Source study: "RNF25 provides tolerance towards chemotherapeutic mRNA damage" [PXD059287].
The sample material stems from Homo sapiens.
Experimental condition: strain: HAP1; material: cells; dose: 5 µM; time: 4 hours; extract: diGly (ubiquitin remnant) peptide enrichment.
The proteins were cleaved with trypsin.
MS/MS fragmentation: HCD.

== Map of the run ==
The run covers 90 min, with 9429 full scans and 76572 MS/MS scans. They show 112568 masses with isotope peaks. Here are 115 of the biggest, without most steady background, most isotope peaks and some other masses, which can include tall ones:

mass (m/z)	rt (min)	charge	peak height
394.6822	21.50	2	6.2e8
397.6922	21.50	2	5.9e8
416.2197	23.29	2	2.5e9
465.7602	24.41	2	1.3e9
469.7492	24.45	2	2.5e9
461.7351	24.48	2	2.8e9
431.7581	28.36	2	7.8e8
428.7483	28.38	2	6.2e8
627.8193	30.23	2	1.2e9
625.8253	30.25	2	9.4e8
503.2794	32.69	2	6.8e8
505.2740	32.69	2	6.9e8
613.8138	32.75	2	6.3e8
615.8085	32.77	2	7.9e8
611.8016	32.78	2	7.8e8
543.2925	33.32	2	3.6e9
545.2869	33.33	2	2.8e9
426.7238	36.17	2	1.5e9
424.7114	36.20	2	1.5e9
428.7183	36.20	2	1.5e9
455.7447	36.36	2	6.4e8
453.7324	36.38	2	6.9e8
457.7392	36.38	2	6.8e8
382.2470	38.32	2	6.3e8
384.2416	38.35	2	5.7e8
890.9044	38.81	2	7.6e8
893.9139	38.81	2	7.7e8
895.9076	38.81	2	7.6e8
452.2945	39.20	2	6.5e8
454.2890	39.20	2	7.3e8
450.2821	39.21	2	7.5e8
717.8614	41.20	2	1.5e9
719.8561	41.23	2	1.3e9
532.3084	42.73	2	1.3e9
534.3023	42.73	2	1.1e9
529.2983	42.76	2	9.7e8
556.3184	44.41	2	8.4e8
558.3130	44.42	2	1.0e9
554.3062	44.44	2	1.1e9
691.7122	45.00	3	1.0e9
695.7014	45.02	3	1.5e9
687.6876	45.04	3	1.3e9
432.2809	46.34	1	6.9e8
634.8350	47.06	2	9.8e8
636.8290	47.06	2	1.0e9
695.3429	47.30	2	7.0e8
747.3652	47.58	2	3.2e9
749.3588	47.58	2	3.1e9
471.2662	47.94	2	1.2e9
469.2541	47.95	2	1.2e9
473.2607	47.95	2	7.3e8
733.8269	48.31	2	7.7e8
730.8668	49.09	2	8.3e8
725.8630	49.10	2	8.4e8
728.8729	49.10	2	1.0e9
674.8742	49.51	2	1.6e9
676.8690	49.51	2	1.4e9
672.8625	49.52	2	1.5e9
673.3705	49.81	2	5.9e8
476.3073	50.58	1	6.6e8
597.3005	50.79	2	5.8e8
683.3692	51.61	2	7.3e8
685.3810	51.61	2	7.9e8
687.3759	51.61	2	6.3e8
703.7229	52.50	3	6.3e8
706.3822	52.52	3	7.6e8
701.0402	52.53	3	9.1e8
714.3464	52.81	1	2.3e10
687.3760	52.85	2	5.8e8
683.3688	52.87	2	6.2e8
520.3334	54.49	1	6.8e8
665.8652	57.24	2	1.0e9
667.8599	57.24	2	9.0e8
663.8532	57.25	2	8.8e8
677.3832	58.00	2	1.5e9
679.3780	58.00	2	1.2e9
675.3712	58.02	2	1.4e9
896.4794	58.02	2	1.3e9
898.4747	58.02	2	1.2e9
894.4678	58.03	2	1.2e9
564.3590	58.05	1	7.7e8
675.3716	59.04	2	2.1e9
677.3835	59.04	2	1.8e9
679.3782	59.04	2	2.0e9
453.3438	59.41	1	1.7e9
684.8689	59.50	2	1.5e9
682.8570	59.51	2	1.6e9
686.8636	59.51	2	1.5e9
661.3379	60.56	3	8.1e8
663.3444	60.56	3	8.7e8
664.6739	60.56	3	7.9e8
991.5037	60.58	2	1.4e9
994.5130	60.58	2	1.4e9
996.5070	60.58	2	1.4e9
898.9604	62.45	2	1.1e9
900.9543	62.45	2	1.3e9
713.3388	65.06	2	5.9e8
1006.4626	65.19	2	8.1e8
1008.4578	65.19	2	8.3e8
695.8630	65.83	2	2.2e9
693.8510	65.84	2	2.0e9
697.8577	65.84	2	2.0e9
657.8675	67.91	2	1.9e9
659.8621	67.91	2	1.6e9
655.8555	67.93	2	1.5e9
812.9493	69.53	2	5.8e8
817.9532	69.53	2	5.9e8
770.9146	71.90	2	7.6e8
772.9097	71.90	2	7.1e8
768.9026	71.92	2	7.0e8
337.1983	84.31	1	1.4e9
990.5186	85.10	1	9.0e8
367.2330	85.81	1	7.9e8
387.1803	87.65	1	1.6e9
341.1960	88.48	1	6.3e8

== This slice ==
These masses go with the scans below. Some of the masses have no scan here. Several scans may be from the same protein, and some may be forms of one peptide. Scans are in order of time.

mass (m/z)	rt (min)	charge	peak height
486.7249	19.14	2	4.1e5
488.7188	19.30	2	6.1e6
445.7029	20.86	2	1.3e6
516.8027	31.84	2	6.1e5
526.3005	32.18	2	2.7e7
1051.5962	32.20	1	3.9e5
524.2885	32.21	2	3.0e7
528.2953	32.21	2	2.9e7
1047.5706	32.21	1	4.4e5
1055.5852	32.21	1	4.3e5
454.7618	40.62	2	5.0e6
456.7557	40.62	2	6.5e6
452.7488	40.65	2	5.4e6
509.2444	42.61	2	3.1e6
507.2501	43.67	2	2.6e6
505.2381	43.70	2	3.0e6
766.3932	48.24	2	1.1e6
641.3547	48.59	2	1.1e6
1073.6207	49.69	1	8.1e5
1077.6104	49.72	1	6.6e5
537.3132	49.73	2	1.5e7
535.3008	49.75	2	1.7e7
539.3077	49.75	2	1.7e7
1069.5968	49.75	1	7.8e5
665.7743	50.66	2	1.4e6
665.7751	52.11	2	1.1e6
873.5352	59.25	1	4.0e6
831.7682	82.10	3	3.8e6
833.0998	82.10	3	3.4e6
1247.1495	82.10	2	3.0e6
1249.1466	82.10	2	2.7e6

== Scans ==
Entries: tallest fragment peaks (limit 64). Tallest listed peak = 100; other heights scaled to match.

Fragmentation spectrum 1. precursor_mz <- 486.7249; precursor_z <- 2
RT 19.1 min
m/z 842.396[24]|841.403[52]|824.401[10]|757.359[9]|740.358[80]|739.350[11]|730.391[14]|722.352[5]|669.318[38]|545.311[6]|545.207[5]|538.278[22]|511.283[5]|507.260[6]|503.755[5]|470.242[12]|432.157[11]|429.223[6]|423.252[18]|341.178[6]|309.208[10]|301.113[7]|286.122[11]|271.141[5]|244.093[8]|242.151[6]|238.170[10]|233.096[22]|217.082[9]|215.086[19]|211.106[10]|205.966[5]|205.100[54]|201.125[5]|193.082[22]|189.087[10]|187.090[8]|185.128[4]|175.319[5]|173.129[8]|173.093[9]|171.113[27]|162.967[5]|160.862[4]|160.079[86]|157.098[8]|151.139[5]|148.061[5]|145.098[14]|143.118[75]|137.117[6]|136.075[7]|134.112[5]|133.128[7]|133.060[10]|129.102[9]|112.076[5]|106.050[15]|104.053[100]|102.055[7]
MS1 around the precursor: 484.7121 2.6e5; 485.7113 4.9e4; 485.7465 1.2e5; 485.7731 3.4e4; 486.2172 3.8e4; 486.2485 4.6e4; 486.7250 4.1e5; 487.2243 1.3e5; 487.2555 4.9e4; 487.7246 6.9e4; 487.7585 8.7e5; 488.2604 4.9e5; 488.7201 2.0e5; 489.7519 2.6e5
Interpreted peaks: 151.139 (y1 +K(+4.03)) | 238.170 (y2 +S) | 309.208 (y3 +A) | 423.252 (y4 +N) | 538.278 (y5 +D) | 669.318 (y6 +M) | 740.358 (y7 +A) | 841.403 (y8 +T) | 233.096 (b2 +MT) | 133.128 (y1-H2O) | 134.112 (y1-NH3) | 722.352 (y7-H2O) | 215.086 (b2-H2O) | 286.122 (b3-H2O) | 205.100 (a2) | 145.098 (internal-TA-CO) | 173.093 (internal-TA) | 301.113 (internal-DNA) | 432.157 (internal-AMDN) | 104.053 (immonium M)
Suggested sequence: MTAMDNASK(+4.03)
Confidence in the match: 0.99

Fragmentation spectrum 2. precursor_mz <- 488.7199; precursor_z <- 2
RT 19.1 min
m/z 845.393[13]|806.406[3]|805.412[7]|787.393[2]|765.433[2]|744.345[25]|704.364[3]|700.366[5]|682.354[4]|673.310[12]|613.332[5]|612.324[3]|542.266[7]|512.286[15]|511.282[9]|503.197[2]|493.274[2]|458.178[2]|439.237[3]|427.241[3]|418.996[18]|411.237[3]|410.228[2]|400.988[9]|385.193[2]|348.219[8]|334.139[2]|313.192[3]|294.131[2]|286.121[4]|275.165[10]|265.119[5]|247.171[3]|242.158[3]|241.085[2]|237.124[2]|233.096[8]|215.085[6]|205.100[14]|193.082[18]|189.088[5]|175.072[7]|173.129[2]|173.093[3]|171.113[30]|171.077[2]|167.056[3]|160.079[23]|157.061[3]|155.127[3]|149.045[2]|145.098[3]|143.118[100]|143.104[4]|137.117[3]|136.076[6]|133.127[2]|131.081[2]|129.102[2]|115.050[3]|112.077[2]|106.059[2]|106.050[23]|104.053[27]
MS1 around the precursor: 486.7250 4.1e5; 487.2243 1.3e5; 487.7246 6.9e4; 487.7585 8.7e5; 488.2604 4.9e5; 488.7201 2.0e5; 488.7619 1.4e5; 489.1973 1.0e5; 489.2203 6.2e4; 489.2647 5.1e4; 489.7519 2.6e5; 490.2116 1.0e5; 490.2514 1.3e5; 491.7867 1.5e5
Relative to scan 1, this peptide measures about 3.99 Da heavier. Shared peaks include scan 1's b2. Moved by the same mass: scan 1's y1 to 155.127, y2 to 242.158, y3 to 313.192, y4 to 427.241, y5 to 542.266.
Interpreted peaks: 155.127 (y1 +K(+8.01)) | 242.158 (y2 +S) | 313.192 (y3 +A) | 427.241 (y4 +N) | 542.266 (y5 +D) | 673.310 (y6 +M) | 744.345 (y7 +A) | 845.393 (y8 +T) | 233.096 (b2 +MT) | 137.117 (y1-H2O) | 215.085 (b2-H2O) | 286.121 (b3-H2O) | 205.100 (a2) | 104.053 (immonium M)
Suggested sequence: MTAMDNASK(+8.01)
Confidence in the match: 0.99

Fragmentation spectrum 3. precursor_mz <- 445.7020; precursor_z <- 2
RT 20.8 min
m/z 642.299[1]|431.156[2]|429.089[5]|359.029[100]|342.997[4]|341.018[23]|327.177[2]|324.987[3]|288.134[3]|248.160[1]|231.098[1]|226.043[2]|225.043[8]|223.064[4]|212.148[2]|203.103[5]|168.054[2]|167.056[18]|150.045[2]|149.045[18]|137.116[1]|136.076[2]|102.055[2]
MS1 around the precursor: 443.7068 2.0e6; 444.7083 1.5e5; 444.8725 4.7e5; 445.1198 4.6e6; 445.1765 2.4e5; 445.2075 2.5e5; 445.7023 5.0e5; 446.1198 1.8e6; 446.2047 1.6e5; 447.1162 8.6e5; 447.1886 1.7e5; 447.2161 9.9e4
Interpreted peaks: none
Suggested sequence: TC[+125.0477]SALDR
Confidence in the match: 0.60

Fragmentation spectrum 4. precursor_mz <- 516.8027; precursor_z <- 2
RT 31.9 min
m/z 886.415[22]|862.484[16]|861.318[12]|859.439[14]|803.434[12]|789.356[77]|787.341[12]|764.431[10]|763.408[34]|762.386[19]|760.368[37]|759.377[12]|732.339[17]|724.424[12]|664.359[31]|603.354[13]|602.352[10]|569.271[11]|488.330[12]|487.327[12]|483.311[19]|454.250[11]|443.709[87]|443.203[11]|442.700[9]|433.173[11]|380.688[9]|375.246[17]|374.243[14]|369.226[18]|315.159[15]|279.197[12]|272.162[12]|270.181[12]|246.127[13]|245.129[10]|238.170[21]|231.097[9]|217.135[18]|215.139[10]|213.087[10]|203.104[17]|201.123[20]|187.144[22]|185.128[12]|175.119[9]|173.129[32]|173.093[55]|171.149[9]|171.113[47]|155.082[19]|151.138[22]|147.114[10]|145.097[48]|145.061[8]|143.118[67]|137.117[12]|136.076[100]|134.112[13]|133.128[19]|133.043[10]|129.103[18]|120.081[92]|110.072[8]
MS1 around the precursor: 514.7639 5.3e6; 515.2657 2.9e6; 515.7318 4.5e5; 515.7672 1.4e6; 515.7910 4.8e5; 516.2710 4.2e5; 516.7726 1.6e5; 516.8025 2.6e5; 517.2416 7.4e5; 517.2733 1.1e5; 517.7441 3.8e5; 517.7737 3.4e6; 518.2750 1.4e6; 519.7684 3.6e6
Interpreted peaks: 151.138 (y1 +K(+4.03)) | 279.197 (y3 +AG) | 664.359 (y7) | 862.484 (y9 +VV) | 171.113 (b2 +VA) | 270.181 (b3 +V) | 133.128 (y1-H2O) | 134.112 (y1-NH3) | 143.118 (a2)
Suggested sequence: VAVVGNVDAGK(+4.03)
Confidence in the match: 0.55

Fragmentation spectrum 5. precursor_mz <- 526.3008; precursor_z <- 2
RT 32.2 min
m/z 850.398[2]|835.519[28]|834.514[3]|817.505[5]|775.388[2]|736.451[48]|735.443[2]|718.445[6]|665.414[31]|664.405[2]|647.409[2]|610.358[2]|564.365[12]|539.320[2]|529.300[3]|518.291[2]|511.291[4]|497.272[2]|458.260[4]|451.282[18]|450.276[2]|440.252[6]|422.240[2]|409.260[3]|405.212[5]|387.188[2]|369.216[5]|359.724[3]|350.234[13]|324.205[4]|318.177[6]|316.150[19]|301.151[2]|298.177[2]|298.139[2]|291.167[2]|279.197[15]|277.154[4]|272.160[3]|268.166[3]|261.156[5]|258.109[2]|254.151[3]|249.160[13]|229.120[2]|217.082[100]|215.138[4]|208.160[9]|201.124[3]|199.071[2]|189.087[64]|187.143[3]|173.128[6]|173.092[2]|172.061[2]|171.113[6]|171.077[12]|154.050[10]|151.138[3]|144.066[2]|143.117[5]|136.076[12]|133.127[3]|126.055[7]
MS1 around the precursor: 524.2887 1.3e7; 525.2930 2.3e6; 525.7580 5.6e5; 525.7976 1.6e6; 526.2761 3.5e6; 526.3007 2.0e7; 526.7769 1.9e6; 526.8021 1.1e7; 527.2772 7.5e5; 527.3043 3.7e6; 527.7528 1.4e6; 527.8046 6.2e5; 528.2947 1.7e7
Interpreted peaks: 151.138 (y1 +K(+4.03)) | 208.160 (y2 +G) | 279.197 (y3 +A) | 350.234 (y4 +A) | 451.282 (y5 +T) | 564.365 (y6 +L) | 665.414 (y7 +T) | 736.451 (y8 +A) | 835.519 (y9 +V) | 217.082 (b2 +SE) | 316.150 (b3 +V) | 387.188 (b4 +A) | 133.127 (y1-H2O) | 647.409 (y7-H2O) | 324.205 (y7-H2O^2) | 718.445 (y8-H2O) | 359.724 (y8-H2O^2) | 817.505 (y9-H2O) | 409.260 (y9-H2O^2) | 199.071 (b2-H2O) | 298.139 (b3-H2O) | 189.087 (a2) | 143.117 (internal-VA-CO) | 171.113 (internal-VA) | 173.092 (internal-AT) | 187.143 (internal-TL-CO) | 201.124 (internal-EV-CO) | 215.138 (internal-TL) | 229.120 (internal-EV) | 254.151 (internal-VAT-H2O) | 272.160 (internal-VAT) | 301.151 (internal-TAAG)
Suggested sequence: SEVATLTAAGK(+4.03)
Confidence in the match: 0.99

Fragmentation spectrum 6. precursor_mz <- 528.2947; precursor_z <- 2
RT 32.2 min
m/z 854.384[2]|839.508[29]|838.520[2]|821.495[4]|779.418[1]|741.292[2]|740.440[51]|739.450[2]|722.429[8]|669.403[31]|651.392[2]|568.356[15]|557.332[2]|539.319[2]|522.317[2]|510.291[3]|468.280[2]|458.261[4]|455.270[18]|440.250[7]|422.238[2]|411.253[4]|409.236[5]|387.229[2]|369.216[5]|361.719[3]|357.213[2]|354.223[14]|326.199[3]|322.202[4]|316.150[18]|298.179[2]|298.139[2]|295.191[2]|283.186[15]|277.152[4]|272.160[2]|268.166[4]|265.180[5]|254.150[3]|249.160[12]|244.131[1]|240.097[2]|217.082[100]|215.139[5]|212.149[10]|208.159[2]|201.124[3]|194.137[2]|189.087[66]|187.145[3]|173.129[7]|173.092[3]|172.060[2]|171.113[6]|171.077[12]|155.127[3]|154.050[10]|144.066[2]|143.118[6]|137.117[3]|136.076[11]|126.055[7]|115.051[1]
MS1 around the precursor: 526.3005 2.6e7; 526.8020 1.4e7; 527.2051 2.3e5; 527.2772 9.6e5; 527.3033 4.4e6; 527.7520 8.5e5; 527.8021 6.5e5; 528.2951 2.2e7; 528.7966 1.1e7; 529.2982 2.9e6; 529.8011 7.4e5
Relative to scan 5, this peptide measures about 3.99 Da heavier. Shared peaks include that scan's b2 and b3. Moved by the same mass: scan 5's y1 to 155.127, y2 to 212.149, y3 to 283.186, y4 to 354.223, y5 to 455.270.
Interpreted peaks: 155.127 (y1 +K(+8.01)) | 212.149 (y2 +G) | 283.186 (y3 +A) | 354.223 (y4 +A) | 455.270 (y5 +T) | 568.356 (y6 +L) | 669.403 (y7 +T) | 740.440 (y8 +A) | 839.508 (y9 +V) | 217.082 (b2 +SE) | 316.150 (b3 +V) | 137.117 (y1-H2O) | 194.137 (y2-H2O) | 651.392 (y7-H2O) | 326.199 (y7-H2O^2) | 722.429 (y8-H2O) | 361.719 (y8-H2O^2) | 821.495 (y9-H2O) | 411.253 (y9-H2O^2) | 298.139 (b3-H2O) | 189.087 (a2) | 143.118 (internal-VA-CO) | 171.113 (internal-VA) | 173.092 (internal-AT) | 187.145 (internal-TL-CO) | 215.139 (internal-TL) | 244.131 (internal-TAA) | 254.150 (internal-VAT-H2O) | 272.160 (internal-VAT) | 357.213 (internal-LTAA)
Suggested sequence: SEVATLTAAGK(+8.01)
Confidence in the match: 0.99

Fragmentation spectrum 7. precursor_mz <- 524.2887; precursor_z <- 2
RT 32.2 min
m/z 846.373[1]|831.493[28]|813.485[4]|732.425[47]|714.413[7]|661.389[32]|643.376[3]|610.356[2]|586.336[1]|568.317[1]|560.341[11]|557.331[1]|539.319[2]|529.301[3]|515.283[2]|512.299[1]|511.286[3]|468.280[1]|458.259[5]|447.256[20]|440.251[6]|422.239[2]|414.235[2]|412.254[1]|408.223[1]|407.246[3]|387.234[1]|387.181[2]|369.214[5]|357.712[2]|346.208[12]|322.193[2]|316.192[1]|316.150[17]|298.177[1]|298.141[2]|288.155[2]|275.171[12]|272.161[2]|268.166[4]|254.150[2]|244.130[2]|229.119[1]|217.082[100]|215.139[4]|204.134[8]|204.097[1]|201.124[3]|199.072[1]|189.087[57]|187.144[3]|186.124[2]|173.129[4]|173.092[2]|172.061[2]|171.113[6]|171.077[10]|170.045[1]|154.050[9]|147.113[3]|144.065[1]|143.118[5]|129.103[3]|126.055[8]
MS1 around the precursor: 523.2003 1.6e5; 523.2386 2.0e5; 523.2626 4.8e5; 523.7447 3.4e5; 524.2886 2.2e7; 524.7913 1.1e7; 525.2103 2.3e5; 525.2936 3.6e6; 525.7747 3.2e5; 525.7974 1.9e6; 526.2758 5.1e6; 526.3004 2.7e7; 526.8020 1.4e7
Compared with scan 5, this peptide measures about 4.02 Da lighter. Shared peaks include scan 5's b2 and b3. Moved by the same mass: scan 5's y1 to 147.113, y2 to 204.134, y3 to 275.171, y4 to 346.208, y5 to 447.256.
Interpreted peaks: 147.113 (y1 +K) | 204.134 (y2 +G) | 275.171 (y3 +A) | 346.208 (y4 +A) | 447.256 (y5 +T) | 560.341 (y6 +L) | 661.389 (y7 +T) | 732.425 (y8 +A) | 831.493 (y9 +V) | 217.082 (b2 +SE) | 316.150 (b3 +V) | 129.103 (y1-H2O) | 186.124 (y2-H2O) | 272.161 (y6-NH3^2) | 643.376 (y7-H2O) | 322.193 (y7-H2O^2) | 714.413 (y8-H2O) | 357.712 (y8-H2O^2) | 813.485 (y9-H2O) | 407.246 (y9-H2O^2) | 199.072 (b2-H2O) | 298.141 (b3-H2O) | 189.087 (a2) | 288.155 (a3) | 515.283 (precursor-H2O^2) | 143.118 (internal-VA-CO) | 171.113 (internal-VA) | 173.092 (internal-AT) | 187.144 (internal-TL-CO) | 201.124 (internal-EV-CO) | 215.139 (internal-TL) | 229.119 (internal-EV) | 244.130 (internal-TAA)
Suggested sequence: SEVATLTAAGK
Confidence in the match: 0.99

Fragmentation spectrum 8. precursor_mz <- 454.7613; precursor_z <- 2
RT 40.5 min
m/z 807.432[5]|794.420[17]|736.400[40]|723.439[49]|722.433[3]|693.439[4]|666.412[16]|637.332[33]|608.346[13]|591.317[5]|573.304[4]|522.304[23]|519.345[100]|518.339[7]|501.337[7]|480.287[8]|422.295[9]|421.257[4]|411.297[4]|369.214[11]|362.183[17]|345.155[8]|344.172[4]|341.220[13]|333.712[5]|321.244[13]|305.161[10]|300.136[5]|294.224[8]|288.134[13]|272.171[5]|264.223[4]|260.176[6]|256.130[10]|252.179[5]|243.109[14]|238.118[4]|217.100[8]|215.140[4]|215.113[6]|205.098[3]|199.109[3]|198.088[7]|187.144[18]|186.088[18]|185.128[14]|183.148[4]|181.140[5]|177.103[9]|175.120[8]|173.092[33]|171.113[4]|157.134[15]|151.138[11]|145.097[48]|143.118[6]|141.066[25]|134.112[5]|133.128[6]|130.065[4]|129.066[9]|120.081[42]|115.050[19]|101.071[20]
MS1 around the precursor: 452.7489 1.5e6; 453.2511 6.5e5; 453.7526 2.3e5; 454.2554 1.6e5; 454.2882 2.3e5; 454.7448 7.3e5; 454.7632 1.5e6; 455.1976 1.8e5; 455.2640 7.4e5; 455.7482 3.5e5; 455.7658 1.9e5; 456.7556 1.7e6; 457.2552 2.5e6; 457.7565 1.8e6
Interpreted peaks: 151.138 (y1 +K(+4.03)) | 264.223 (y2 +L) | 321.244 (y3 +G) | 422.295 (y4 +T) | 519.345 (y5 +P) | 260.176 (y5^2) | 666.412 (y6 +F) | 333.712 (y6^2) | 723.439 (y7 +G) | 115.050 (b2 +GG) | 186.088 (b3 +A) | 243.109 (b4 +G) | 133.128 (y1-H2O) | 134.112 (y1-NH3) | 501.337 (y5-H2O) | 215.113 (a4) | 238.118 (internal-PTG-H2O) | 256.130 (internal-PTG) | 369.214 (internal-PTGL) | 120.081 (immonium F)
Suggested sequence: GGAGFPTGLK(+4.03)
Confidence in the match: 0.99

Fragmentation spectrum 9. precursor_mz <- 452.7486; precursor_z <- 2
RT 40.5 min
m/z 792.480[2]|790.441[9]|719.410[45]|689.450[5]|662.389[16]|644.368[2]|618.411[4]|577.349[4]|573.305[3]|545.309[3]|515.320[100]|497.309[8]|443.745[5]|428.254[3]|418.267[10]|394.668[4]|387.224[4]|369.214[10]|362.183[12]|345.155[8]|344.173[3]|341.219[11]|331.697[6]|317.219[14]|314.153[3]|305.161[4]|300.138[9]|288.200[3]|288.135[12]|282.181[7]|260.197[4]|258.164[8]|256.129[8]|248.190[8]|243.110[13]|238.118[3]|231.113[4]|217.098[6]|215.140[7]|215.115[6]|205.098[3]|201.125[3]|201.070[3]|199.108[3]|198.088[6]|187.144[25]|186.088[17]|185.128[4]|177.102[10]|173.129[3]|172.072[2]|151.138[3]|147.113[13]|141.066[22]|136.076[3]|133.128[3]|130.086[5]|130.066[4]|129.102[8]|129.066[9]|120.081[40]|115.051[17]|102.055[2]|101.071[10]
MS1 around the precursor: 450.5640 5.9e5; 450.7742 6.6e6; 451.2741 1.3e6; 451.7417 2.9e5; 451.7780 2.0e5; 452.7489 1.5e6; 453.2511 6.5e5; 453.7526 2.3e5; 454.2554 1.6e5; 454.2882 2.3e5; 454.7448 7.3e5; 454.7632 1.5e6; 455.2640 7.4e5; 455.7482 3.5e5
Compared with scan 8, the neutral mass is about 4.03 Da lighter. The peaks in common include that scan's b2, b3 and b4. Shifted by that mass: that scan's y1 to 147.113, y2 to 260.197, y3 to 317.219, y4 to 418.267, y5 to 515.320.
Interpreted peaks: 147.113 (y1 +K) | 260.197 (y2 +L) | 317.219 (y3 +G) | 418.267 (y4 +T) | 515.320 (y5 +P) | 258.164 (y5^2) | 662.389 (y6 +F) | 331.697 (y6^2) | 719.410 (y7 +G) | 790.441 (y8 +A) | 115.051 (b2 +GG) | 186.088 (b3 +A) | 243.110 (b4 +G) | 129.102 (y1-H2O) | 130.086 (y1-NH3) | 497.309 (y5-H2O) | 215.115 (a4) | 443.745 (precursor-H2O^2) | 101.071 (internal-GA-CO) | 129.066 (internal-GA) | 177.102 (internal-GF-CO) | 199.108 (internal-PT) | 205.098 (internal-GF) | 238.118 (internal-PTG-H2O) | 256.129 (internal-PTG) | 369.214 (internal-PTGL) | 120.081 (immonium F)
Suggested sequence: GGAGFPTGLK
Confidence in the match: 0.99

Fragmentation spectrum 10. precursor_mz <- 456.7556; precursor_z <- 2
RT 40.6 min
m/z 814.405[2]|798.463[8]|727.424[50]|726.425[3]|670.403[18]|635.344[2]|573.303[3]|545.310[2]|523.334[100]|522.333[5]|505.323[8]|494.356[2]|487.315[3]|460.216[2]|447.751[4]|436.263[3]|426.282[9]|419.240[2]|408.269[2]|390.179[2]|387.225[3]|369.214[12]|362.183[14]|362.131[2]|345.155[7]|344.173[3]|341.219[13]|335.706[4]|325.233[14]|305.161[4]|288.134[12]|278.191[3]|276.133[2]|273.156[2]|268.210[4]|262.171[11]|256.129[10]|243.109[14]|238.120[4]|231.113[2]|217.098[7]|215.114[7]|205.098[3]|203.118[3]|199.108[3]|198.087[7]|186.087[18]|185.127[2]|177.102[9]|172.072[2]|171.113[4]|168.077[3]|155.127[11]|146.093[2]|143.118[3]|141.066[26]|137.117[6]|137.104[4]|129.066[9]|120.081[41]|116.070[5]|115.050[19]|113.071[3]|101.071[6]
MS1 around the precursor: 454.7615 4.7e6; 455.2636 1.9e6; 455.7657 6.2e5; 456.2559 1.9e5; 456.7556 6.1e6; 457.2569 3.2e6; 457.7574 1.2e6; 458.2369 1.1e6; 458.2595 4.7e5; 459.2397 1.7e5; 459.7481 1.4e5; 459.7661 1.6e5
Compared with scan 9, the neutral mass is about 8.01 Da heavier. The peaks in common include scan 9's b2, b3 and b4. Moved by the same mass: scan 9's y1 to 155.127, y2 to 268.210, y3 to 325.233, y4 to 426.282, y5 to 523.334.
Interpreted peaks: 155.127 (y1 +K(+8.01)) | 268.210 (y2 +L) | 325.233 (y3 +G) | 426.282 (y4 +T) | 523.334 (y5 +P) | 262.171 (y5^2) | 670.403 (y6 +F) | 335.706 (y6^2) | 727.424 (y7 +G) | 798.463 (y8 +A) | 115.050 (b2 +GG) | 186.087 (b3 +A) | 243.109 (b4 +G) | 390.179 (b5 +F) | 137.117 (y1-H2O) | 408.269 (y4-H2O) | 505.323 (y5-H2O) | 419.240 (y9-H2O^2) | 168.077 (b3-H2O) | 215.114 (a4) | 362.183 (a5) | 447.751 (precursor-H2O^2) | 101.071 (internal-GA-CO) | 129.066 (internal-GA) | 143.118 (internal-GL-CO) | 171.113 (internal-GL) | 177.102 (internal-GF-CO) | 199.108 (internal-PT) | 205.098 (internal-GF) | 238.120 (internal-PTG-H2O) | 256.129 (internal-PTG) | 276.133 (internal-AGF) | 369.214 (internal-PTGL) | 120.081 (immonium F)
Suggested sequence: GGAGFPTGLK(+8.01)
Confidence in the match: 0.99

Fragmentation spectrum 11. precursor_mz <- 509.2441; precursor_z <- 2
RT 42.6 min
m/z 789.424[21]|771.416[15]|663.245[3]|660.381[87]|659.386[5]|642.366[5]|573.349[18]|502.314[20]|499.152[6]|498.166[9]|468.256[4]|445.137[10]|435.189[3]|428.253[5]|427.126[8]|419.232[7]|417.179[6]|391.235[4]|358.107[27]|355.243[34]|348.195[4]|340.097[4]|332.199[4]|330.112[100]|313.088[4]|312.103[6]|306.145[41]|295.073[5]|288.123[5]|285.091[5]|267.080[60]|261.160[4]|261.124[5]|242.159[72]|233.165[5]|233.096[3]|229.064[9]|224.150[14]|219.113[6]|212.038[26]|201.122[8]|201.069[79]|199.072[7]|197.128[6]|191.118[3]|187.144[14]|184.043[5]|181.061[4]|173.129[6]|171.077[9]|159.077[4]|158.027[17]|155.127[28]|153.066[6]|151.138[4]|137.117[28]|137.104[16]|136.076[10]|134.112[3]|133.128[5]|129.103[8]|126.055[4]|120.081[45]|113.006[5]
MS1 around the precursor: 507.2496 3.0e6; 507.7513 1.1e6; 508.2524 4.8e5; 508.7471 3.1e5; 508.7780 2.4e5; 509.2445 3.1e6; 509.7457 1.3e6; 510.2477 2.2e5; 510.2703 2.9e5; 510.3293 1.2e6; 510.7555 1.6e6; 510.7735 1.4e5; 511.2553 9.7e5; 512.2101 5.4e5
Interpreted peaks: 155.127 (y1 +K[+8.0142]) | 242.159 (y2 +S) | 355.243 (y3 +L) | 502.314 (y4 +F) | 573.349 (y5 +A) | 660.381 (y6 +S) | 789.424 (y7 +E) | 358.107 (b2 +C[+125.0477]E) | 445.137 (b3 +S) | 663.245 (b5 +AF) | 137.117 (y1-H2O) | 224.150 (y2-H2O) | 642.366 (y6-H2O) | 771.416 (y7-H2O) | 340.097 (b2-H2O) | 427.126 (b3-H2O) | 498.166 (b4-H2O) | 201.069 (a1) | 330.112 (a2) | 159.077 (internal-SA) | 173.129 (internal-LS-CO) | 191.118 (internal-AF-CO) | 201.122 (internal-LS) | 219.113 (internal-AF) | 233.165 (internal-FL-CO) | 261.160 (internal-FL) | 306.145 (internal-SAF) | 332.199 (internal-AFL) | 348.195 (internal-FLS) | 419.232 (internal-SAFL) | 435.189 (internal-ESAF) | 120.081 (immonium F)
Suggested sequence: C[+125.0477]ESAFLSK[+8.0142]
Confidence in the match: 0.90

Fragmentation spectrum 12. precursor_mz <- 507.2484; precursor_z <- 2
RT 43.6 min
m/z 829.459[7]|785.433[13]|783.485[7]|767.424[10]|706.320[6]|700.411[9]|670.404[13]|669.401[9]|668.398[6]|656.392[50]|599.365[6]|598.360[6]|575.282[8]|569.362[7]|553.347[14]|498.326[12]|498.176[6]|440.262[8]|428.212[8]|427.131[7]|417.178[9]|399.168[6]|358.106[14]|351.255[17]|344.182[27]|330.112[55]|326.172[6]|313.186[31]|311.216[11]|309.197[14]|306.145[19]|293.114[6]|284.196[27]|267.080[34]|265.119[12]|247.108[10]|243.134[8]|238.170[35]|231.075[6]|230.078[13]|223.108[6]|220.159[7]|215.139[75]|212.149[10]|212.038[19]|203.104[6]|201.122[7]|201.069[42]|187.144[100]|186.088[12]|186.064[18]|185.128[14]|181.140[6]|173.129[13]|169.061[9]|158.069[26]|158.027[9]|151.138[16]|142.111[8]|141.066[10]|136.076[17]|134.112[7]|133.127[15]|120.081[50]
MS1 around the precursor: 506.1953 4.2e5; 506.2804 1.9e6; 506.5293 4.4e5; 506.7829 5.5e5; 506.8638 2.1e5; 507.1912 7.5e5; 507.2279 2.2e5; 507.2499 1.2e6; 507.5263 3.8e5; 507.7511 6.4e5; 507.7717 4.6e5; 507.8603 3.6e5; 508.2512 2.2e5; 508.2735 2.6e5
Relative to scan 11, this peptide measures about 3.99 Da lighter. The peaks in common include that scan's b2. Shifted by that mass: scan 11's y1 to 151.138, y2 to 238.170, y3 to 351.255, y4 to 498.326, y5 to 569.362.
Interpreted peaks: 151.138 (y1 +K[+4.0251]) | 238.170 (y2 +S) | 351.255 (y3 +L) | 498.326 (y4 +F) | 569.362 (y5 +A) | 656.392 (y6 +S) | 785.433 (y7 +E) | 358.106 (b2 +C[+125.0477]E) | 133.127 (y1-H2O) | 134.112 (y1-NH3) | 220.159 (y2-H2O) | 767.424 (y7-H2O) | 427.131 (b3-H2O) | 201.069 (a1) | 330.112 (a2) | 306.145 (internal-SAF) | 120.081 (immonium F)
Suggested sequence: C[+125.0477]ESAFLSK[+4.0251]
Confidence in the match: 0.90

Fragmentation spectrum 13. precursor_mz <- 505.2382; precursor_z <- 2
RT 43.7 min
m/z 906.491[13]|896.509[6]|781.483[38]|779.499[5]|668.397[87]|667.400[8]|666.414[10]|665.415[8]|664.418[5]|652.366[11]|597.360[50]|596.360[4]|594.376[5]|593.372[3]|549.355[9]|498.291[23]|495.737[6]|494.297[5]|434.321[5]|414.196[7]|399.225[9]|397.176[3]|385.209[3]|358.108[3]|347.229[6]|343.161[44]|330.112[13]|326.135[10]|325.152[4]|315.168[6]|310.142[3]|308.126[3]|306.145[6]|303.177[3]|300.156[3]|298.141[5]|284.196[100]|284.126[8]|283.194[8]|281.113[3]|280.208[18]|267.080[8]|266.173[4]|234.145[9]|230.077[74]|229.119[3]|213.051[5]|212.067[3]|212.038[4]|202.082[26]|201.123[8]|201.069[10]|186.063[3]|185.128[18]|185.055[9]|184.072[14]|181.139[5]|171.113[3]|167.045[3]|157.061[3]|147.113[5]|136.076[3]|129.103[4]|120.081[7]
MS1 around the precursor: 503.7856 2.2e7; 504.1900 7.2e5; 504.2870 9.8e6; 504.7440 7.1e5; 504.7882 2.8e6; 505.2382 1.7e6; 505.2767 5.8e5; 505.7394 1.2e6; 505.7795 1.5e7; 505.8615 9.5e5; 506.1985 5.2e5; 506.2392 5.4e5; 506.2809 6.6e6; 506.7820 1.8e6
Compared with scan 12, this peptide measures about 4.02 Da lighter. The peaks in common include scan 12's b2. Moved by the same mass: scan 12's y1 to 147.113, y2 to 234.145, y3 to 347.229, y4 to 494.297, y6 to 652.366.
Interpreted peaks: 147.113 (y1 +K) | 234.145 (y2 +S) | 347.229 (y3 +L) | 494.297 (y4 +F) | 652.366 (y6 +SA) | 358.108 (b2 +C[+125.0477]E) | 129.103 (y1-H2O) | 201.069 (a1) | 330.112 (a2) | 120.081 (immonium F)
Suggested sequence: C[+125.0477]ESAFLSK
Confidence in the match: 0.90

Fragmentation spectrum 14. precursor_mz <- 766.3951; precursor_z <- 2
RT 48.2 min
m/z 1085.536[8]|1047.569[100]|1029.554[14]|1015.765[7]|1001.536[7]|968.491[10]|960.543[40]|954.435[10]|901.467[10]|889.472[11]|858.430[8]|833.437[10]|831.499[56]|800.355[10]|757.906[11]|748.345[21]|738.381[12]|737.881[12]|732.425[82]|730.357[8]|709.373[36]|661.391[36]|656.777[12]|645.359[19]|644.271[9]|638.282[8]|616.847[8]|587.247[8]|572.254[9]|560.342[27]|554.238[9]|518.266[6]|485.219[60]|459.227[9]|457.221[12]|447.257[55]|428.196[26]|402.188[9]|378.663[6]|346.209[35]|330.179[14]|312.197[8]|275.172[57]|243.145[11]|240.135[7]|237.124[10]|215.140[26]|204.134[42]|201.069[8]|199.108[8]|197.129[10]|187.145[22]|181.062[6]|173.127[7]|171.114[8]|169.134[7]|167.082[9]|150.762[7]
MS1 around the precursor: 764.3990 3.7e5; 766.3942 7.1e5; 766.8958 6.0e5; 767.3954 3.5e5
Compared with scan 7, this peptide measures about 484.21 Da heavier. Recurring here: that scan's y2, y3, y4, y5, y6, y7, y8 and y9. Moved by the same mass: scan 7's b3 to 800.355 (b6 here).
Interpreted peaks: 204.134 (y2 +GK) | 275.172 (y3 +A) | 346.209 (y4 +A) | 447.257 (y5 +T) | 560.342 (y6 +L) | 661.391 (y7 +T) | 732.425 (y8 +A) | 831.499 (y9 +V) | 960.543 (y10 +E) | 1047.569 (y11 +S) | 645.359 (y12^2 +K(+114.04)) | 485.219 (b3 +(-17.03)-QMK(+114.04)) | 572.254 (b4 +S) | 800.355 (b6 +EV) | 1085.536 (b9 +ATL) | 1029.554 (y11-H2O) | 554.238 (b4-H2O) | 954.435 (b8-H2O) | 457.221 (a3) | 171.114 (internal-VA) | 187.145 (internal-TL-CO) | 197.129 (internal-TL-H2O) | 215.140 (internal-TL) | 330.179 (internal-K(+114.04)S)
Suggested sequence: (-17.03)-QMK(+114.04)SEVATLTAAGK
Confidence in the match: 0.99

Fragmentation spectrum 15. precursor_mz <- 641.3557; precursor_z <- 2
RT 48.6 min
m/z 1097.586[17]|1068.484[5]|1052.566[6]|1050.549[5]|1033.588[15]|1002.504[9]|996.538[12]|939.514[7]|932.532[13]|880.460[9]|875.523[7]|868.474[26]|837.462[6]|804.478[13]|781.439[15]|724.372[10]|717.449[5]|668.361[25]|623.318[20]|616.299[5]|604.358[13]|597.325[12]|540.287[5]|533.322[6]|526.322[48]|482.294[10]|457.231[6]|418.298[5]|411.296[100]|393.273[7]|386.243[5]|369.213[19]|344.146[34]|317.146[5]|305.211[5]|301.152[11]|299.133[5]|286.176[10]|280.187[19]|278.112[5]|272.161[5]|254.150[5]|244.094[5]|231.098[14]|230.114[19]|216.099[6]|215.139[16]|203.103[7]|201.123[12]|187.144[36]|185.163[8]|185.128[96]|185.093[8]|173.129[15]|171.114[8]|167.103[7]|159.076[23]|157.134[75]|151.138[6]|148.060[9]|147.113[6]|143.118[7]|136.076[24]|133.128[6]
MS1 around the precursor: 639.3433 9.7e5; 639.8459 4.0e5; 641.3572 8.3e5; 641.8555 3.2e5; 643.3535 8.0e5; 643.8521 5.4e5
Interpreted peaks: 151.138 (y1 +K(+4.03)) | 369.213 (y3 +M(+15.99)A) | 482.294 (y4 +I) | 597.325 (y5 +D) | 668.361 (y6 +A) | 781.439 (y7 +L) | 868.474 (y8 +S) | 939.514 (y9 +A) | 996.538 (y10 +G) | 1097.586 (y11 +T) | 185.128 (b2 +AI) | 286.176 (b3 +T) | 133.128 (y1-H2O) | 305.211 (y3-CH4SO) | 418.298 (y4-CH4SO) | 533.322 (y5-CH4SO) | 604.358 (y6-CH4SO) | 717.449 (y7-CH4SO) | 804.478 (y8-CH4SO) | 932.532 (y10-CH4SO) | 1033.588 (y11-CH4SO) | 540.287 (y11-H2O^2) | 157.134 (a2) | 216.099 (internal-GAS) | 230.114 (internal-TGA) | 254.150 (internal-ITG-H2O) | 272.161 (internal-ITG) | 317.146 (internal-TGAS)
Suggested sequence: AITGASLADIM(+15.99)AK(+4.03)
Confidence in the match: 0.99

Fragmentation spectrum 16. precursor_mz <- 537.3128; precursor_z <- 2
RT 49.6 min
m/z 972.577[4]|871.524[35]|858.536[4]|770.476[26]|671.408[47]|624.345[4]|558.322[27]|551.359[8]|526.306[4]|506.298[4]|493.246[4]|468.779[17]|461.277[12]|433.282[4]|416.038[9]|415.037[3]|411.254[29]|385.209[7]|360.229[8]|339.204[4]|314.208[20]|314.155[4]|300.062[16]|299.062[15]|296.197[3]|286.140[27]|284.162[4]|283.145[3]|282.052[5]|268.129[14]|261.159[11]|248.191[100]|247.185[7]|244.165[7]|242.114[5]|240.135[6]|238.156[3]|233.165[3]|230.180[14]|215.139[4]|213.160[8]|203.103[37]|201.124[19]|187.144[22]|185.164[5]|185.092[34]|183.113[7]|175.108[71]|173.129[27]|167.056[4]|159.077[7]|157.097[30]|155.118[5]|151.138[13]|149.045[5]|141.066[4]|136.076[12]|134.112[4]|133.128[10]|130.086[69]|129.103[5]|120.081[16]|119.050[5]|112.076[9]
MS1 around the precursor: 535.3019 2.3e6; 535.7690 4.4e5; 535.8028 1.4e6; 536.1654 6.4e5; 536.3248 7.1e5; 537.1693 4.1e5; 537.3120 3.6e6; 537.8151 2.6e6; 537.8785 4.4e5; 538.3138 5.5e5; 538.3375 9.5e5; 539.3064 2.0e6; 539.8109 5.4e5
Interpreted peaks: 151.138 (y1 +K(+4.03)) | 248.191 (y2 +P) | 411.254 (y3 +Y) | 558.322 (y4 +F) | 671.408 (y5 +I) | 770.476 (y6 +V) | 871.524 (y7 +T) | 972.577 (y8 +T) | 203.103 (b2 +TT) | 133.128 (y1-H2O) | 134.112 (y1-NH3) | 230.180 (y2-H2O) | 185.092 (b2-H2O) | 286.140 (b3-H2O) | 385.209 (b4-H2O) | 175.108 (a2) | 173.129 (internal-TV-CO) | 183.113 (internal-TV-H2O) | 185.164 (internal-VI-CO) | 201.124 (internal-TV) | 213.160 (internal-VI) | 233.165 (internal-IF-CO) | 261.159 (internal-IF) | 296.197 (internal-TVI-H2O) | 314.208 (internal-TVI) | 360.229 (internal-VIF) | 461.277 (internal-TVIF) | 120.081 (immonium F) | 136.076 (immonium Y)
Suggested sequence: TTTVIFYPK(+4.03)
Confidence in the match: 0.99

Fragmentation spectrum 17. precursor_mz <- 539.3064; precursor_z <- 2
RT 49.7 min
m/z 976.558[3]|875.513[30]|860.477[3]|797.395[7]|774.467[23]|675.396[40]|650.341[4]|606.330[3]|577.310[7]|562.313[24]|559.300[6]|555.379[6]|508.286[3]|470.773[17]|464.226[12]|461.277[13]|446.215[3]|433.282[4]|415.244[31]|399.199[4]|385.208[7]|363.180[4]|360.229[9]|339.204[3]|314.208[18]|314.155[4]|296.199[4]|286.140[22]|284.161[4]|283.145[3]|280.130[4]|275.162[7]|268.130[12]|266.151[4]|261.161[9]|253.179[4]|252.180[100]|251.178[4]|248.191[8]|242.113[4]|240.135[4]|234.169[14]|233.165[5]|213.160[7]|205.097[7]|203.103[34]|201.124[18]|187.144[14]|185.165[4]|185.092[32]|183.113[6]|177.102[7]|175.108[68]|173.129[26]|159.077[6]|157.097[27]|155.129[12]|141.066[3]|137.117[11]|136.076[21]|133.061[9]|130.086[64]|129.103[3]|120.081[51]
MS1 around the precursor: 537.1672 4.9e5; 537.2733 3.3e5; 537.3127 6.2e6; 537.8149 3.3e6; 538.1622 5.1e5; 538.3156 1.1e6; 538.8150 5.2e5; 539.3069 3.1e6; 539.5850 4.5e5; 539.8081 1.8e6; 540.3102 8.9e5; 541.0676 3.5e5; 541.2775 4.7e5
Compared with scan 16, the neutral mass is about 3.99 Da heavier. The peaks in common include scan 16's b2. Shifted by that mass: that scan's y1 to 155.129, y2 to 252.180, y3 to 415.244, y4 to 562.313, y5 to 675.396.
Interpreted peaks: 155.129 (y1 +K(+8.01)) | 252.180 (y2 +P) | 415.244 (y3 +Y) | 562.313 (y4 +F) | 675.396 (y5 +I) | 774.467 (y6 +V) | 875.513 (y7 +T) | 976.558 (y8 +T) | 203.103 (b2 +TT) | 137.117 (y1-H2O) | 234.169 (y2-H2O) | 185.092 (b2-H2O) | 286.140 (b3-H2O) | 385.208 (b4-H2O) | 175.108 (a2) | 173.129 (internal-TV-CO) | 183.113 (internal-TV-H2O) | 185.165 (internal-VI-CO) | 201.124 (internal-TV) | 213.160 (internal-VI) | 233.165 (internal-IF-CO) | 261.161 (internal-IF) | 296.199 (internal-TVI-H2O) | 314.208 (internal-TVI) | 360.229 (internal-VIF) | 461.277 (internal-TVIF) | 120.081 (immonium F) | 136.076 (immonium Y)
Suggested sequence: TTTVIFYPK(+8.01)
Confidence in the match: 0.99

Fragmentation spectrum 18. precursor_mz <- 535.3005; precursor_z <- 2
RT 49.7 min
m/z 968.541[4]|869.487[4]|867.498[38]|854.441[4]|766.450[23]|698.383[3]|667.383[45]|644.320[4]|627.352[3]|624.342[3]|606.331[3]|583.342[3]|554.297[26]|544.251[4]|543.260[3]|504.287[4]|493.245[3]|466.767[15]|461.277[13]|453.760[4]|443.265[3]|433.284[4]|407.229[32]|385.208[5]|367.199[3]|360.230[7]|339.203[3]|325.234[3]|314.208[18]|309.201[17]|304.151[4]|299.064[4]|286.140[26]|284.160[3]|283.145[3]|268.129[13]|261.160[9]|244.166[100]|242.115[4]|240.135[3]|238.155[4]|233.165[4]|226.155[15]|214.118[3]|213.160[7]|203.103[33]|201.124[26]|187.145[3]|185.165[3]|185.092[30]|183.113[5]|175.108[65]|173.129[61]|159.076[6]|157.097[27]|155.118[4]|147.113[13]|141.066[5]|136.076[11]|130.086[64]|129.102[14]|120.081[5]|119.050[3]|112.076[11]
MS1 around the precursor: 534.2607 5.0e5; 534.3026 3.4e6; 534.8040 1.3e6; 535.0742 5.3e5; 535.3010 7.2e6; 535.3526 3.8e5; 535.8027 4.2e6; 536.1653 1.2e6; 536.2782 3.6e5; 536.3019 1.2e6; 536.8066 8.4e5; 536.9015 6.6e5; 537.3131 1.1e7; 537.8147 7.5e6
Compared with scan 16, the neutral mass is about 4.02 Da lighter. Recurring here: that scan's b2. Moved by the same mass: scan 16's y1 to 147.113, y2 to 244.166, y3 to 407.229, y4 to 554.297, y5 to 667.383.
Interpreted peaks: 147.113 (y1 +K) | 244.166 (y2 +P) | 407.229 (y3 +Y) | 554.297 (y4 +F) | 667.383 (y5 +I) | 766.450 (y6 +V) | 867.498 (y7 +T) | 968.541 (y8 +T) | 203.103 (b2 +TT) | 304.151 (b3 +T) | 129.102 (y1-H2O) | 130.086 (y1-NH3) | 226.155 (y2-H2O) | 185.092 (b2-H2O) | 286.140 (b3-H2O) | 385.208 (b4-H2O) | 175.108 (a2) | 173.129 (internal-TV-CO) | 183.113 (internal-TV-H2O) | 185.165 (internal-VI-CO) | 201.124 (internal-TV) | 213.160 (internal-VI) | 233.165 (internal-IF-CO) | 261.160 (internal-IF) | 314.208 (internal-TVI) | 360.230 (internal-VIF) | 461.277 (internal-TVIF) | 120.081 (immonium F) | 136.076 (immonium Y)
Suggested sequence: TTTVIFYPK
Confidence in the match: 0.99

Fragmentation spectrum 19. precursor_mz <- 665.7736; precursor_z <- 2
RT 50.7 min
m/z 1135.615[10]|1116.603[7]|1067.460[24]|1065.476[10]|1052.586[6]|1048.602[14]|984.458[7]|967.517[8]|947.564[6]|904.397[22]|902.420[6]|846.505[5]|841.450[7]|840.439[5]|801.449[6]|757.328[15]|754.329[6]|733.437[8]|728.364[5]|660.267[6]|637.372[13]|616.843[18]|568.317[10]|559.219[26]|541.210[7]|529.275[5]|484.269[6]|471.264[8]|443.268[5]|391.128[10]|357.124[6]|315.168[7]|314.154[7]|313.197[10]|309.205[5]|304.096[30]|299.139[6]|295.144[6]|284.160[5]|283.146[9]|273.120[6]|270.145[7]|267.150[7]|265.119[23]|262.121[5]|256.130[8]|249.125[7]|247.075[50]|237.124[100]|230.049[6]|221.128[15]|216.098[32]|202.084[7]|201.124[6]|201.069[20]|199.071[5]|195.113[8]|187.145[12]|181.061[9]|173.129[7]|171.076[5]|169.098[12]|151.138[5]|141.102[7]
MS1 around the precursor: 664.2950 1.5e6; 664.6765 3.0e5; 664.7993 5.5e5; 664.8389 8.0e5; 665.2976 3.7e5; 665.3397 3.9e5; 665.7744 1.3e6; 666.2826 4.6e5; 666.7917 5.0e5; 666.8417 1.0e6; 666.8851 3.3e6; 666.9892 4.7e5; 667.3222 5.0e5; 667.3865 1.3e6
Interpreted peaks: 247.075 (y1 +C[+125.0477]) | 304.096 (y2 +G) | 391.128 (y3 +S) | 559.219 (y5 +PA) | 660.267 (y6 +T) | 216.098 (b2 +SQ) | 273.120 (b3 +G) | 541.210 (y5-H2O) | 199.071 (b2-NH3) | 256.130 (internal-PAS) | 270.145 (internal-TPA) | 357.124 (internal-GAC[+125.0477])
Suggested sequence: SQGAC[+125.0477]VTPASGC[+125.0477]
Confidence in the match: 0.90

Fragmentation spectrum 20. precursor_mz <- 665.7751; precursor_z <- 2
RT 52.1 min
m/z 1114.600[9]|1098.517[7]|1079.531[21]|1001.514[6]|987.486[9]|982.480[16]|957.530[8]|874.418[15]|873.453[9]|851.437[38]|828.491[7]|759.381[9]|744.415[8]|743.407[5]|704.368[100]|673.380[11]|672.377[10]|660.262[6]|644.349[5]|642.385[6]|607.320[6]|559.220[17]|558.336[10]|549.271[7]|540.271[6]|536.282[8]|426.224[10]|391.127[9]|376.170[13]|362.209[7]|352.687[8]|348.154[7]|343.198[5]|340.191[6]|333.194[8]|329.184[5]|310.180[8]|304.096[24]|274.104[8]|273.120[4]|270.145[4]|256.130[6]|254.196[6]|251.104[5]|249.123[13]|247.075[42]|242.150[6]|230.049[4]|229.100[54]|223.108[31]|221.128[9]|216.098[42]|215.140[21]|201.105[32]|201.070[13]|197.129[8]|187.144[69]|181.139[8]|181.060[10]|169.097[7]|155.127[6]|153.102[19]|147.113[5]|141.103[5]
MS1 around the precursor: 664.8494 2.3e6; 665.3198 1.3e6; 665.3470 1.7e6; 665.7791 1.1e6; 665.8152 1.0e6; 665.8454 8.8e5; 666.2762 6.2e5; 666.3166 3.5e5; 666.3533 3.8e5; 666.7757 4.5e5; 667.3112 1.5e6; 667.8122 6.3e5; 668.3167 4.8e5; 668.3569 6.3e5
Same precursor as scan 19. Recurring here: that scan's b2, b3, y1, y2, y3, y5 and y6.
Interpreted peaks: 247.075 (y1 +C[+125.0477]) | 304.096 (y2 +G) | 391.127 (y3 +S) | 559.220 (y5 +PA) | 660.262 (y6 +T) | 216.098 (b2 +SQ) | 273.120 (b3 +G)
Suggested sequence: SQGAC[+125.0477]VTPASGC[+125.0477]
Confidence in the match: 0.90

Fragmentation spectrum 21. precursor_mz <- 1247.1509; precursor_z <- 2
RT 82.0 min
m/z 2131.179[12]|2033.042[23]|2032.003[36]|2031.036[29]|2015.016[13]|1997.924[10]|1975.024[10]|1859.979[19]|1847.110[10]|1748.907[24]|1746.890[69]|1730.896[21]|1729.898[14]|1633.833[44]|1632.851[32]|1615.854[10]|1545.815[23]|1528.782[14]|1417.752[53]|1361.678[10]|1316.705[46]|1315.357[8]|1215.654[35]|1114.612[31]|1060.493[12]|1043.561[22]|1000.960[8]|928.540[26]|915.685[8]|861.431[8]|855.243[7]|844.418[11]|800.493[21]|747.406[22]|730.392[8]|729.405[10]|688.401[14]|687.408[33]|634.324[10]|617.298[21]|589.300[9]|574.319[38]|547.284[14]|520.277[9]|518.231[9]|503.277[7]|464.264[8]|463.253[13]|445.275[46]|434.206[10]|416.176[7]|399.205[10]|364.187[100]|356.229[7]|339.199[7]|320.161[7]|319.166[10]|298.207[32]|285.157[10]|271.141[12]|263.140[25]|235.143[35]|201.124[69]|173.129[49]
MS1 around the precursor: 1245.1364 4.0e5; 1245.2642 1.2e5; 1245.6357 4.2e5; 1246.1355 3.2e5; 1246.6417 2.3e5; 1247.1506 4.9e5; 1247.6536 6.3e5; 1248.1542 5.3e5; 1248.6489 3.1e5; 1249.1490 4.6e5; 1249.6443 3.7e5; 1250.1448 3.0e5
Interpreted peaks: 298.207 (y2 +FK(+4.03)) | 445.275 (y3 +F) | 574.319 (y4 +E) | 687.408 (y5 +L) | 800.493 (y6 +L) | 928.540 (y7 +Q) | 1114.612 (y9 +AD) | 1215.654 (y10 +T) | 1316.705 (y11 +T) | 1417.752 (y12 +T) | 1545.815 (y13 +Q) | 1632.851 (y14 +S) | 1746.890 (y15 +N) | 1859.979 (y16 +L) | 2031.036 (y18 +GN) | 201.124 (b2 +TV) | 364.187 (b3 +Y) | 463.253 (b4 +V) | 520.277 (b5 +G) | 634.324 (b6 +N) | 747.406 (b7 +L) | 1528.782 (y13-NH3) | 617.298 (b6-NH3) | 844.418 (b8-NH3) | 1361.678 (b13-H2O) | 2032.003 (b19-NH3) | 173.129 (a2) | 235.143 (internal-VY-CO) | 263.140 (internal-VY) | 271.141 (internal-VGN) | 285.157 (internal-GNL) | 320.161 (internal-YVG) | 416.176 (internal-TADQ) | 434.206 (internal-YVGN)
Suggested sequence: TVYVGNLNSQTTTADQLLEFFK(+4.03)
Confidence in the match: 0.99

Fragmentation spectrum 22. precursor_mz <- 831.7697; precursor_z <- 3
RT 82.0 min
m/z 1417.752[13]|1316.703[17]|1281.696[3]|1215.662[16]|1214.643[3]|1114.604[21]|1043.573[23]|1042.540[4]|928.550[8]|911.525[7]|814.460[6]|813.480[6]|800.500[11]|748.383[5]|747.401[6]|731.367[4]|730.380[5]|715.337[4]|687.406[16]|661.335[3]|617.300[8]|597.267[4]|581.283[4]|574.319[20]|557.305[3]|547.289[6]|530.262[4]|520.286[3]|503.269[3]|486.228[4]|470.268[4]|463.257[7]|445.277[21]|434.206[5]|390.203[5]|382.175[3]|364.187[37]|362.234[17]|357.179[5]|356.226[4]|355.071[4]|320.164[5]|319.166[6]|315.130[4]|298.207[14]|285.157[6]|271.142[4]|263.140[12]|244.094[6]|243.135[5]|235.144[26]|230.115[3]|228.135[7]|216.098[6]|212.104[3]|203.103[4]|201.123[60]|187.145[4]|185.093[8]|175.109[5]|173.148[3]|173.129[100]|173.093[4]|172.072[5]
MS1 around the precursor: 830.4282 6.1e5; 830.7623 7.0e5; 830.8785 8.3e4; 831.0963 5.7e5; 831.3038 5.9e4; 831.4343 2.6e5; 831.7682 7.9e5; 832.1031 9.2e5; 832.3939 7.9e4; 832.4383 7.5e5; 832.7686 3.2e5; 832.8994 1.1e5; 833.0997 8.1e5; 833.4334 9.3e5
The same neutral mass as scan 21, in a different charge state and at about the same time. Shared peaks include scan 21's y4, y5, y6, y7, y9, y10, y11 and y12.
Interpreted peaks: 298.207 (y2 +FK(+4.03)) | 445.277 (y3 +F) | 574.319 (y4 +E) | 687.406 (y5 +L) | 800.500 (y6 +L) | 928.550 (y7 +Q) | 1043.573 (y8 +D) | 1114.604 (y9 +A) | 1215.662 (y10 +T) | 1316.703 (y11 +T) | 1417.752 (y12 +T) | 201.123 (b2 +TV) | 364.187 (b3 +Y) | 463.257 (b4 +V) | 520.286 (b5 +G) | 747.401 (b7 +NL) | 911.525 (y7-NH3) | 617.300 (b6-NH3) | 730.380 (b7-NH3) | 173.129 (a2) | 172.072 (internal-GN) | 173.093 (internal-TA) | 175.109 (internal-TT-CO) | 185.093 (internal-TT-H2O) | 203.103 (internal-TT) | 212.104 (internal-QT-H2O) | 216.098 (internal-SQ) | 228.135 (internal-NL) | 230.115 (internal-QT) | 235.144 (internal-VY-CO) | 243.135 (internal-LE) | 244.094 (internal-DQ) | 263.140 (internal-VY) | 271.142 (internal-VGN) | 285.157 (internal-GNL) | 315.130 (internal-ADQ) | 320.164 (internal-YVG) | 357.179 (internal-DQL) | 390.203 (internal-LEF) | 434.206 (internal-YVGN)
Suggested sequence: TVYVGNLNSQTTTADQLLEFFK(+4.03)
Confidence in the match: 0.99

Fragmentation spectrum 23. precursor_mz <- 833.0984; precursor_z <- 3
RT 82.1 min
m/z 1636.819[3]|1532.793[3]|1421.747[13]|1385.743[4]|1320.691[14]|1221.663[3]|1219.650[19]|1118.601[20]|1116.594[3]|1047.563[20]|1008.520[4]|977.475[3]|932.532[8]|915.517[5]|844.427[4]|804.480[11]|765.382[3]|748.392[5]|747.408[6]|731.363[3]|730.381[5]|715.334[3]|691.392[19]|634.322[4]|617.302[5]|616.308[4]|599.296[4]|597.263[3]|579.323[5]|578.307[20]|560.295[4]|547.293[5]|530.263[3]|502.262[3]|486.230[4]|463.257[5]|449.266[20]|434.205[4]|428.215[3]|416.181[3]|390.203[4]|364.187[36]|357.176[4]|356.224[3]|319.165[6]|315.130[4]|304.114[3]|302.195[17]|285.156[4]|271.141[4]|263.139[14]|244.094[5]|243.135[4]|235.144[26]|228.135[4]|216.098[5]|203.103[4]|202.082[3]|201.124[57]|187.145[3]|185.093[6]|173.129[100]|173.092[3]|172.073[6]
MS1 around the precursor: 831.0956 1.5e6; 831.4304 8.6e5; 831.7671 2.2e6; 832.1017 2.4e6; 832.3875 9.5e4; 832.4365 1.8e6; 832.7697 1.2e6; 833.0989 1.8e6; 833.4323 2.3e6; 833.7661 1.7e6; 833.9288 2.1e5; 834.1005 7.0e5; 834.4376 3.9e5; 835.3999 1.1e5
Compared with scan 22, this peptide measures about 3.99 Da heavier. The peaks in common include scan 22's b2, b3, b4 and b7. Shifted by that mass: that scan's y2 to 302.195, y3 to 449.266, y4 to 578.307, y5 to 691.392, y6 to 804.480.
Interpreted peaks: 302.195 (y2 +FK(+8.01)) | 449.266 (y3 +F) | 578.307 (y4 +E) | 691.392 (y5 +L) | 804.480 (y6 +L) | 932.532 (y7 +Q) | 1047.563 (y8 +D) | 1118.601 (y9 +A) | 1219.650 (y10 +T) | 1320.691 (y11 +T) | 1421.747 (y12 +T) | 201.124 (b2 +TV) | 364.187 (b3 +Y) | 463.257 (b4 +V) | 634.322 (b6 +GN) | 747.408 (b7 +L) | 560.295 (y4-H2O) | 915.517 (y7-NH3) | 502.262 (b5-H2O) | 616.308 (b6-H2O) | 730.381 (b7-NH3) | 844.427 (b8-NH3) | 173.129 (a2) | 172.073 (internal-GN) | 173.092 (internal-TA) | 185.093 (internal-TT-H2O) | 202.082 (internal-NS) | 203.103 (internal-TT) | 216.098 (internal-SQ) | 228.135 (internal-NL) | 235.144 (internal-VY-CO) | 243.135 (internal-LE) | 244.094 (internal-DQ) | 263.139 (internal-VY) | 271.141 (internal-VGN) | 285.156 (internal-GNL) | 315.130 (internal-ADQ) | 357.176 (internal-DQL) | 390.203 (internal-LEF) | 416.181 (internal-TADQ) | 428.215 (internal-ADQL) | 434.205 (internal-YVGN)
Suggested sequence: TVYVGNLNSQTTTADQLLEFFK(+8.01)
Confidence in the match: 0.99

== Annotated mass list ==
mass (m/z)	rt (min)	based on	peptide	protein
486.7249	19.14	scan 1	MTAMDNASK(+4.03)	ATP5F1C
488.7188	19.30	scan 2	MTAMDNASK(+8.01)	ATP5F1C
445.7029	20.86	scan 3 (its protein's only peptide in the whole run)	TC[+125.0477]SALDR (uncertain)	MATN3, if the peptide is right (rests on one peptide)
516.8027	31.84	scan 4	VAVVGNVDAGK(+4.03) (uncertain)	GTPBP1, if the peptide is right
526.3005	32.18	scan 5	SEVATLTAAGK(+4.03)	ATP5F1C
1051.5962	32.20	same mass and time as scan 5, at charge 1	SEVATLTAAGK(+4.03)	ATP5F1C
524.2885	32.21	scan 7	SEVATLTAAGK	ATP5F1C
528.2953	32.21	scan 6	SEVATLTAAGK(+8.01)	ATP5F1C
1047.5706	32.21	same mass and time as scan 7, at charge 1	SEVATLTAAGK	ATP5F1C
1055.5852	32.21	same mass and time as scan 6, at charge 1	SEVATLTAAGK(+8.01)	ATP5F1C
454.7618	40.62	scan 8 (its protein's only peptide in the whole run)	GGAGFPTGLK(+4.03)	NDUFV1 (rests on one peptide)
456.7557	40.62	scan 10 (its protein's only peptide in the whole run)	GGAGFPTGLK(+8.01)	NDUFV1 (rests on one peptide)
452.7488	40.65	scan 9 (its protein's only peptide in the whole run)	GGAGFPTGLK	NDUFV1 (rests on one peptide)
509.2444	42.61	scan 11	C[+125.0477]ESAFLSK[+8.0142]	RPL24
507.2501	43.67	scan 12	C[+125.0477]ESAFLSK[+4.0251]	RPL24
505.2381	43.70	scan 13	C[+125.0477]ESAFLSK	RPL24
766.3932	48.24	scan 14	(-17.03)-QMK(+114.04)SEVATLTAAGK	ATP5F1C
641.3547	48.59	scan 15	AITGASLADIM(+15.99)AK(+4.03)	RPL24
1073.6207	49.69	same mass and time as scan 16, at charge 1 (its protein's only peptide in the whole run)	TTTVIFYPK(+4.03)	CHAC2 (rests on one peptide)
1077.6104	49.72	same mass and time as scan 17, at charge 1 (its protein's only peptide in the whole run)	TTTVIFYPK(+8.01)	CHAC2 (rests on one peptide)
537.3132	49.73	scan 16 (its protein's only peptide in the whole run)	TTTVIFYPK(+4.03)	CHAC2 (rests on one peptide)
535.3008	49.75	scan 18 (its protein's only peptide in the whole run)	TTTVIFYPK	CHAC2 (rests on one peptide)
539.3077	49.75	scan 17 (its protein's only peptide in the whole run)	TTTVIFYPK(+8.01)	CHAC2 (rests on one peptide)
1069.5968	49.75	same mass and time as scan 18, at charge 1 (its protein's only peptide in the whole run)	TTTVIFYPK	CHAC2 (rests on one peptide)
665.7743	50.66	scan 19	SQGAC[+125.0477]VTPASGC[+125.0477]	GTPBP1
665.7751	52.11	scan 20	SQGAC[+125.0477]VTPASGC[+125.0477]	GTPBP1
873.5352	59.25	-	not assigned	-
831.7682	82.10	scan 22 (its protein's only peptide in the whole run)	TVYVGNLNSQTTTADQLLEFFK(+4.03)	SREK1 (rests on one peptide)
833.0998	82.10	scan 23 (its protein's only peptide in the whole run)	TVYVGNLNSQTTTADQLLEFFK(+8.01)	SREK1 (rests on one peptide)
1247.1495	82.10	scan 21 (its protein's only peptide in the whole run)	TVYVGNLNSQTTTADQLLEFFK(+4.03)	SREK1 (rests on one peptide)
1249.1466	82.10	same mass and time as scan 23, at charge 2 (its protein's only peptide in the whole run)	TVYVGNLNSQTTTADQLLEFFK(+8.01)	SREK1 (rests on one peptide)

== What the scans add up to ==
- Scans 1, 2, 5, 6, 7 and 14: 3 peptides of ATP synthase F(1) complex subunit gamma, mitochondrial (ATP5F1C, P36542). These scans cover residues 113-126 and 254-262 of its 298 residues.
- Scans 11, 12, 13 and 15: 2 peptides of Large ribosomal subunit protein eL24 (RPL24, P83731). These scans cover residues 36-43 and 81-93 of its 157 residues.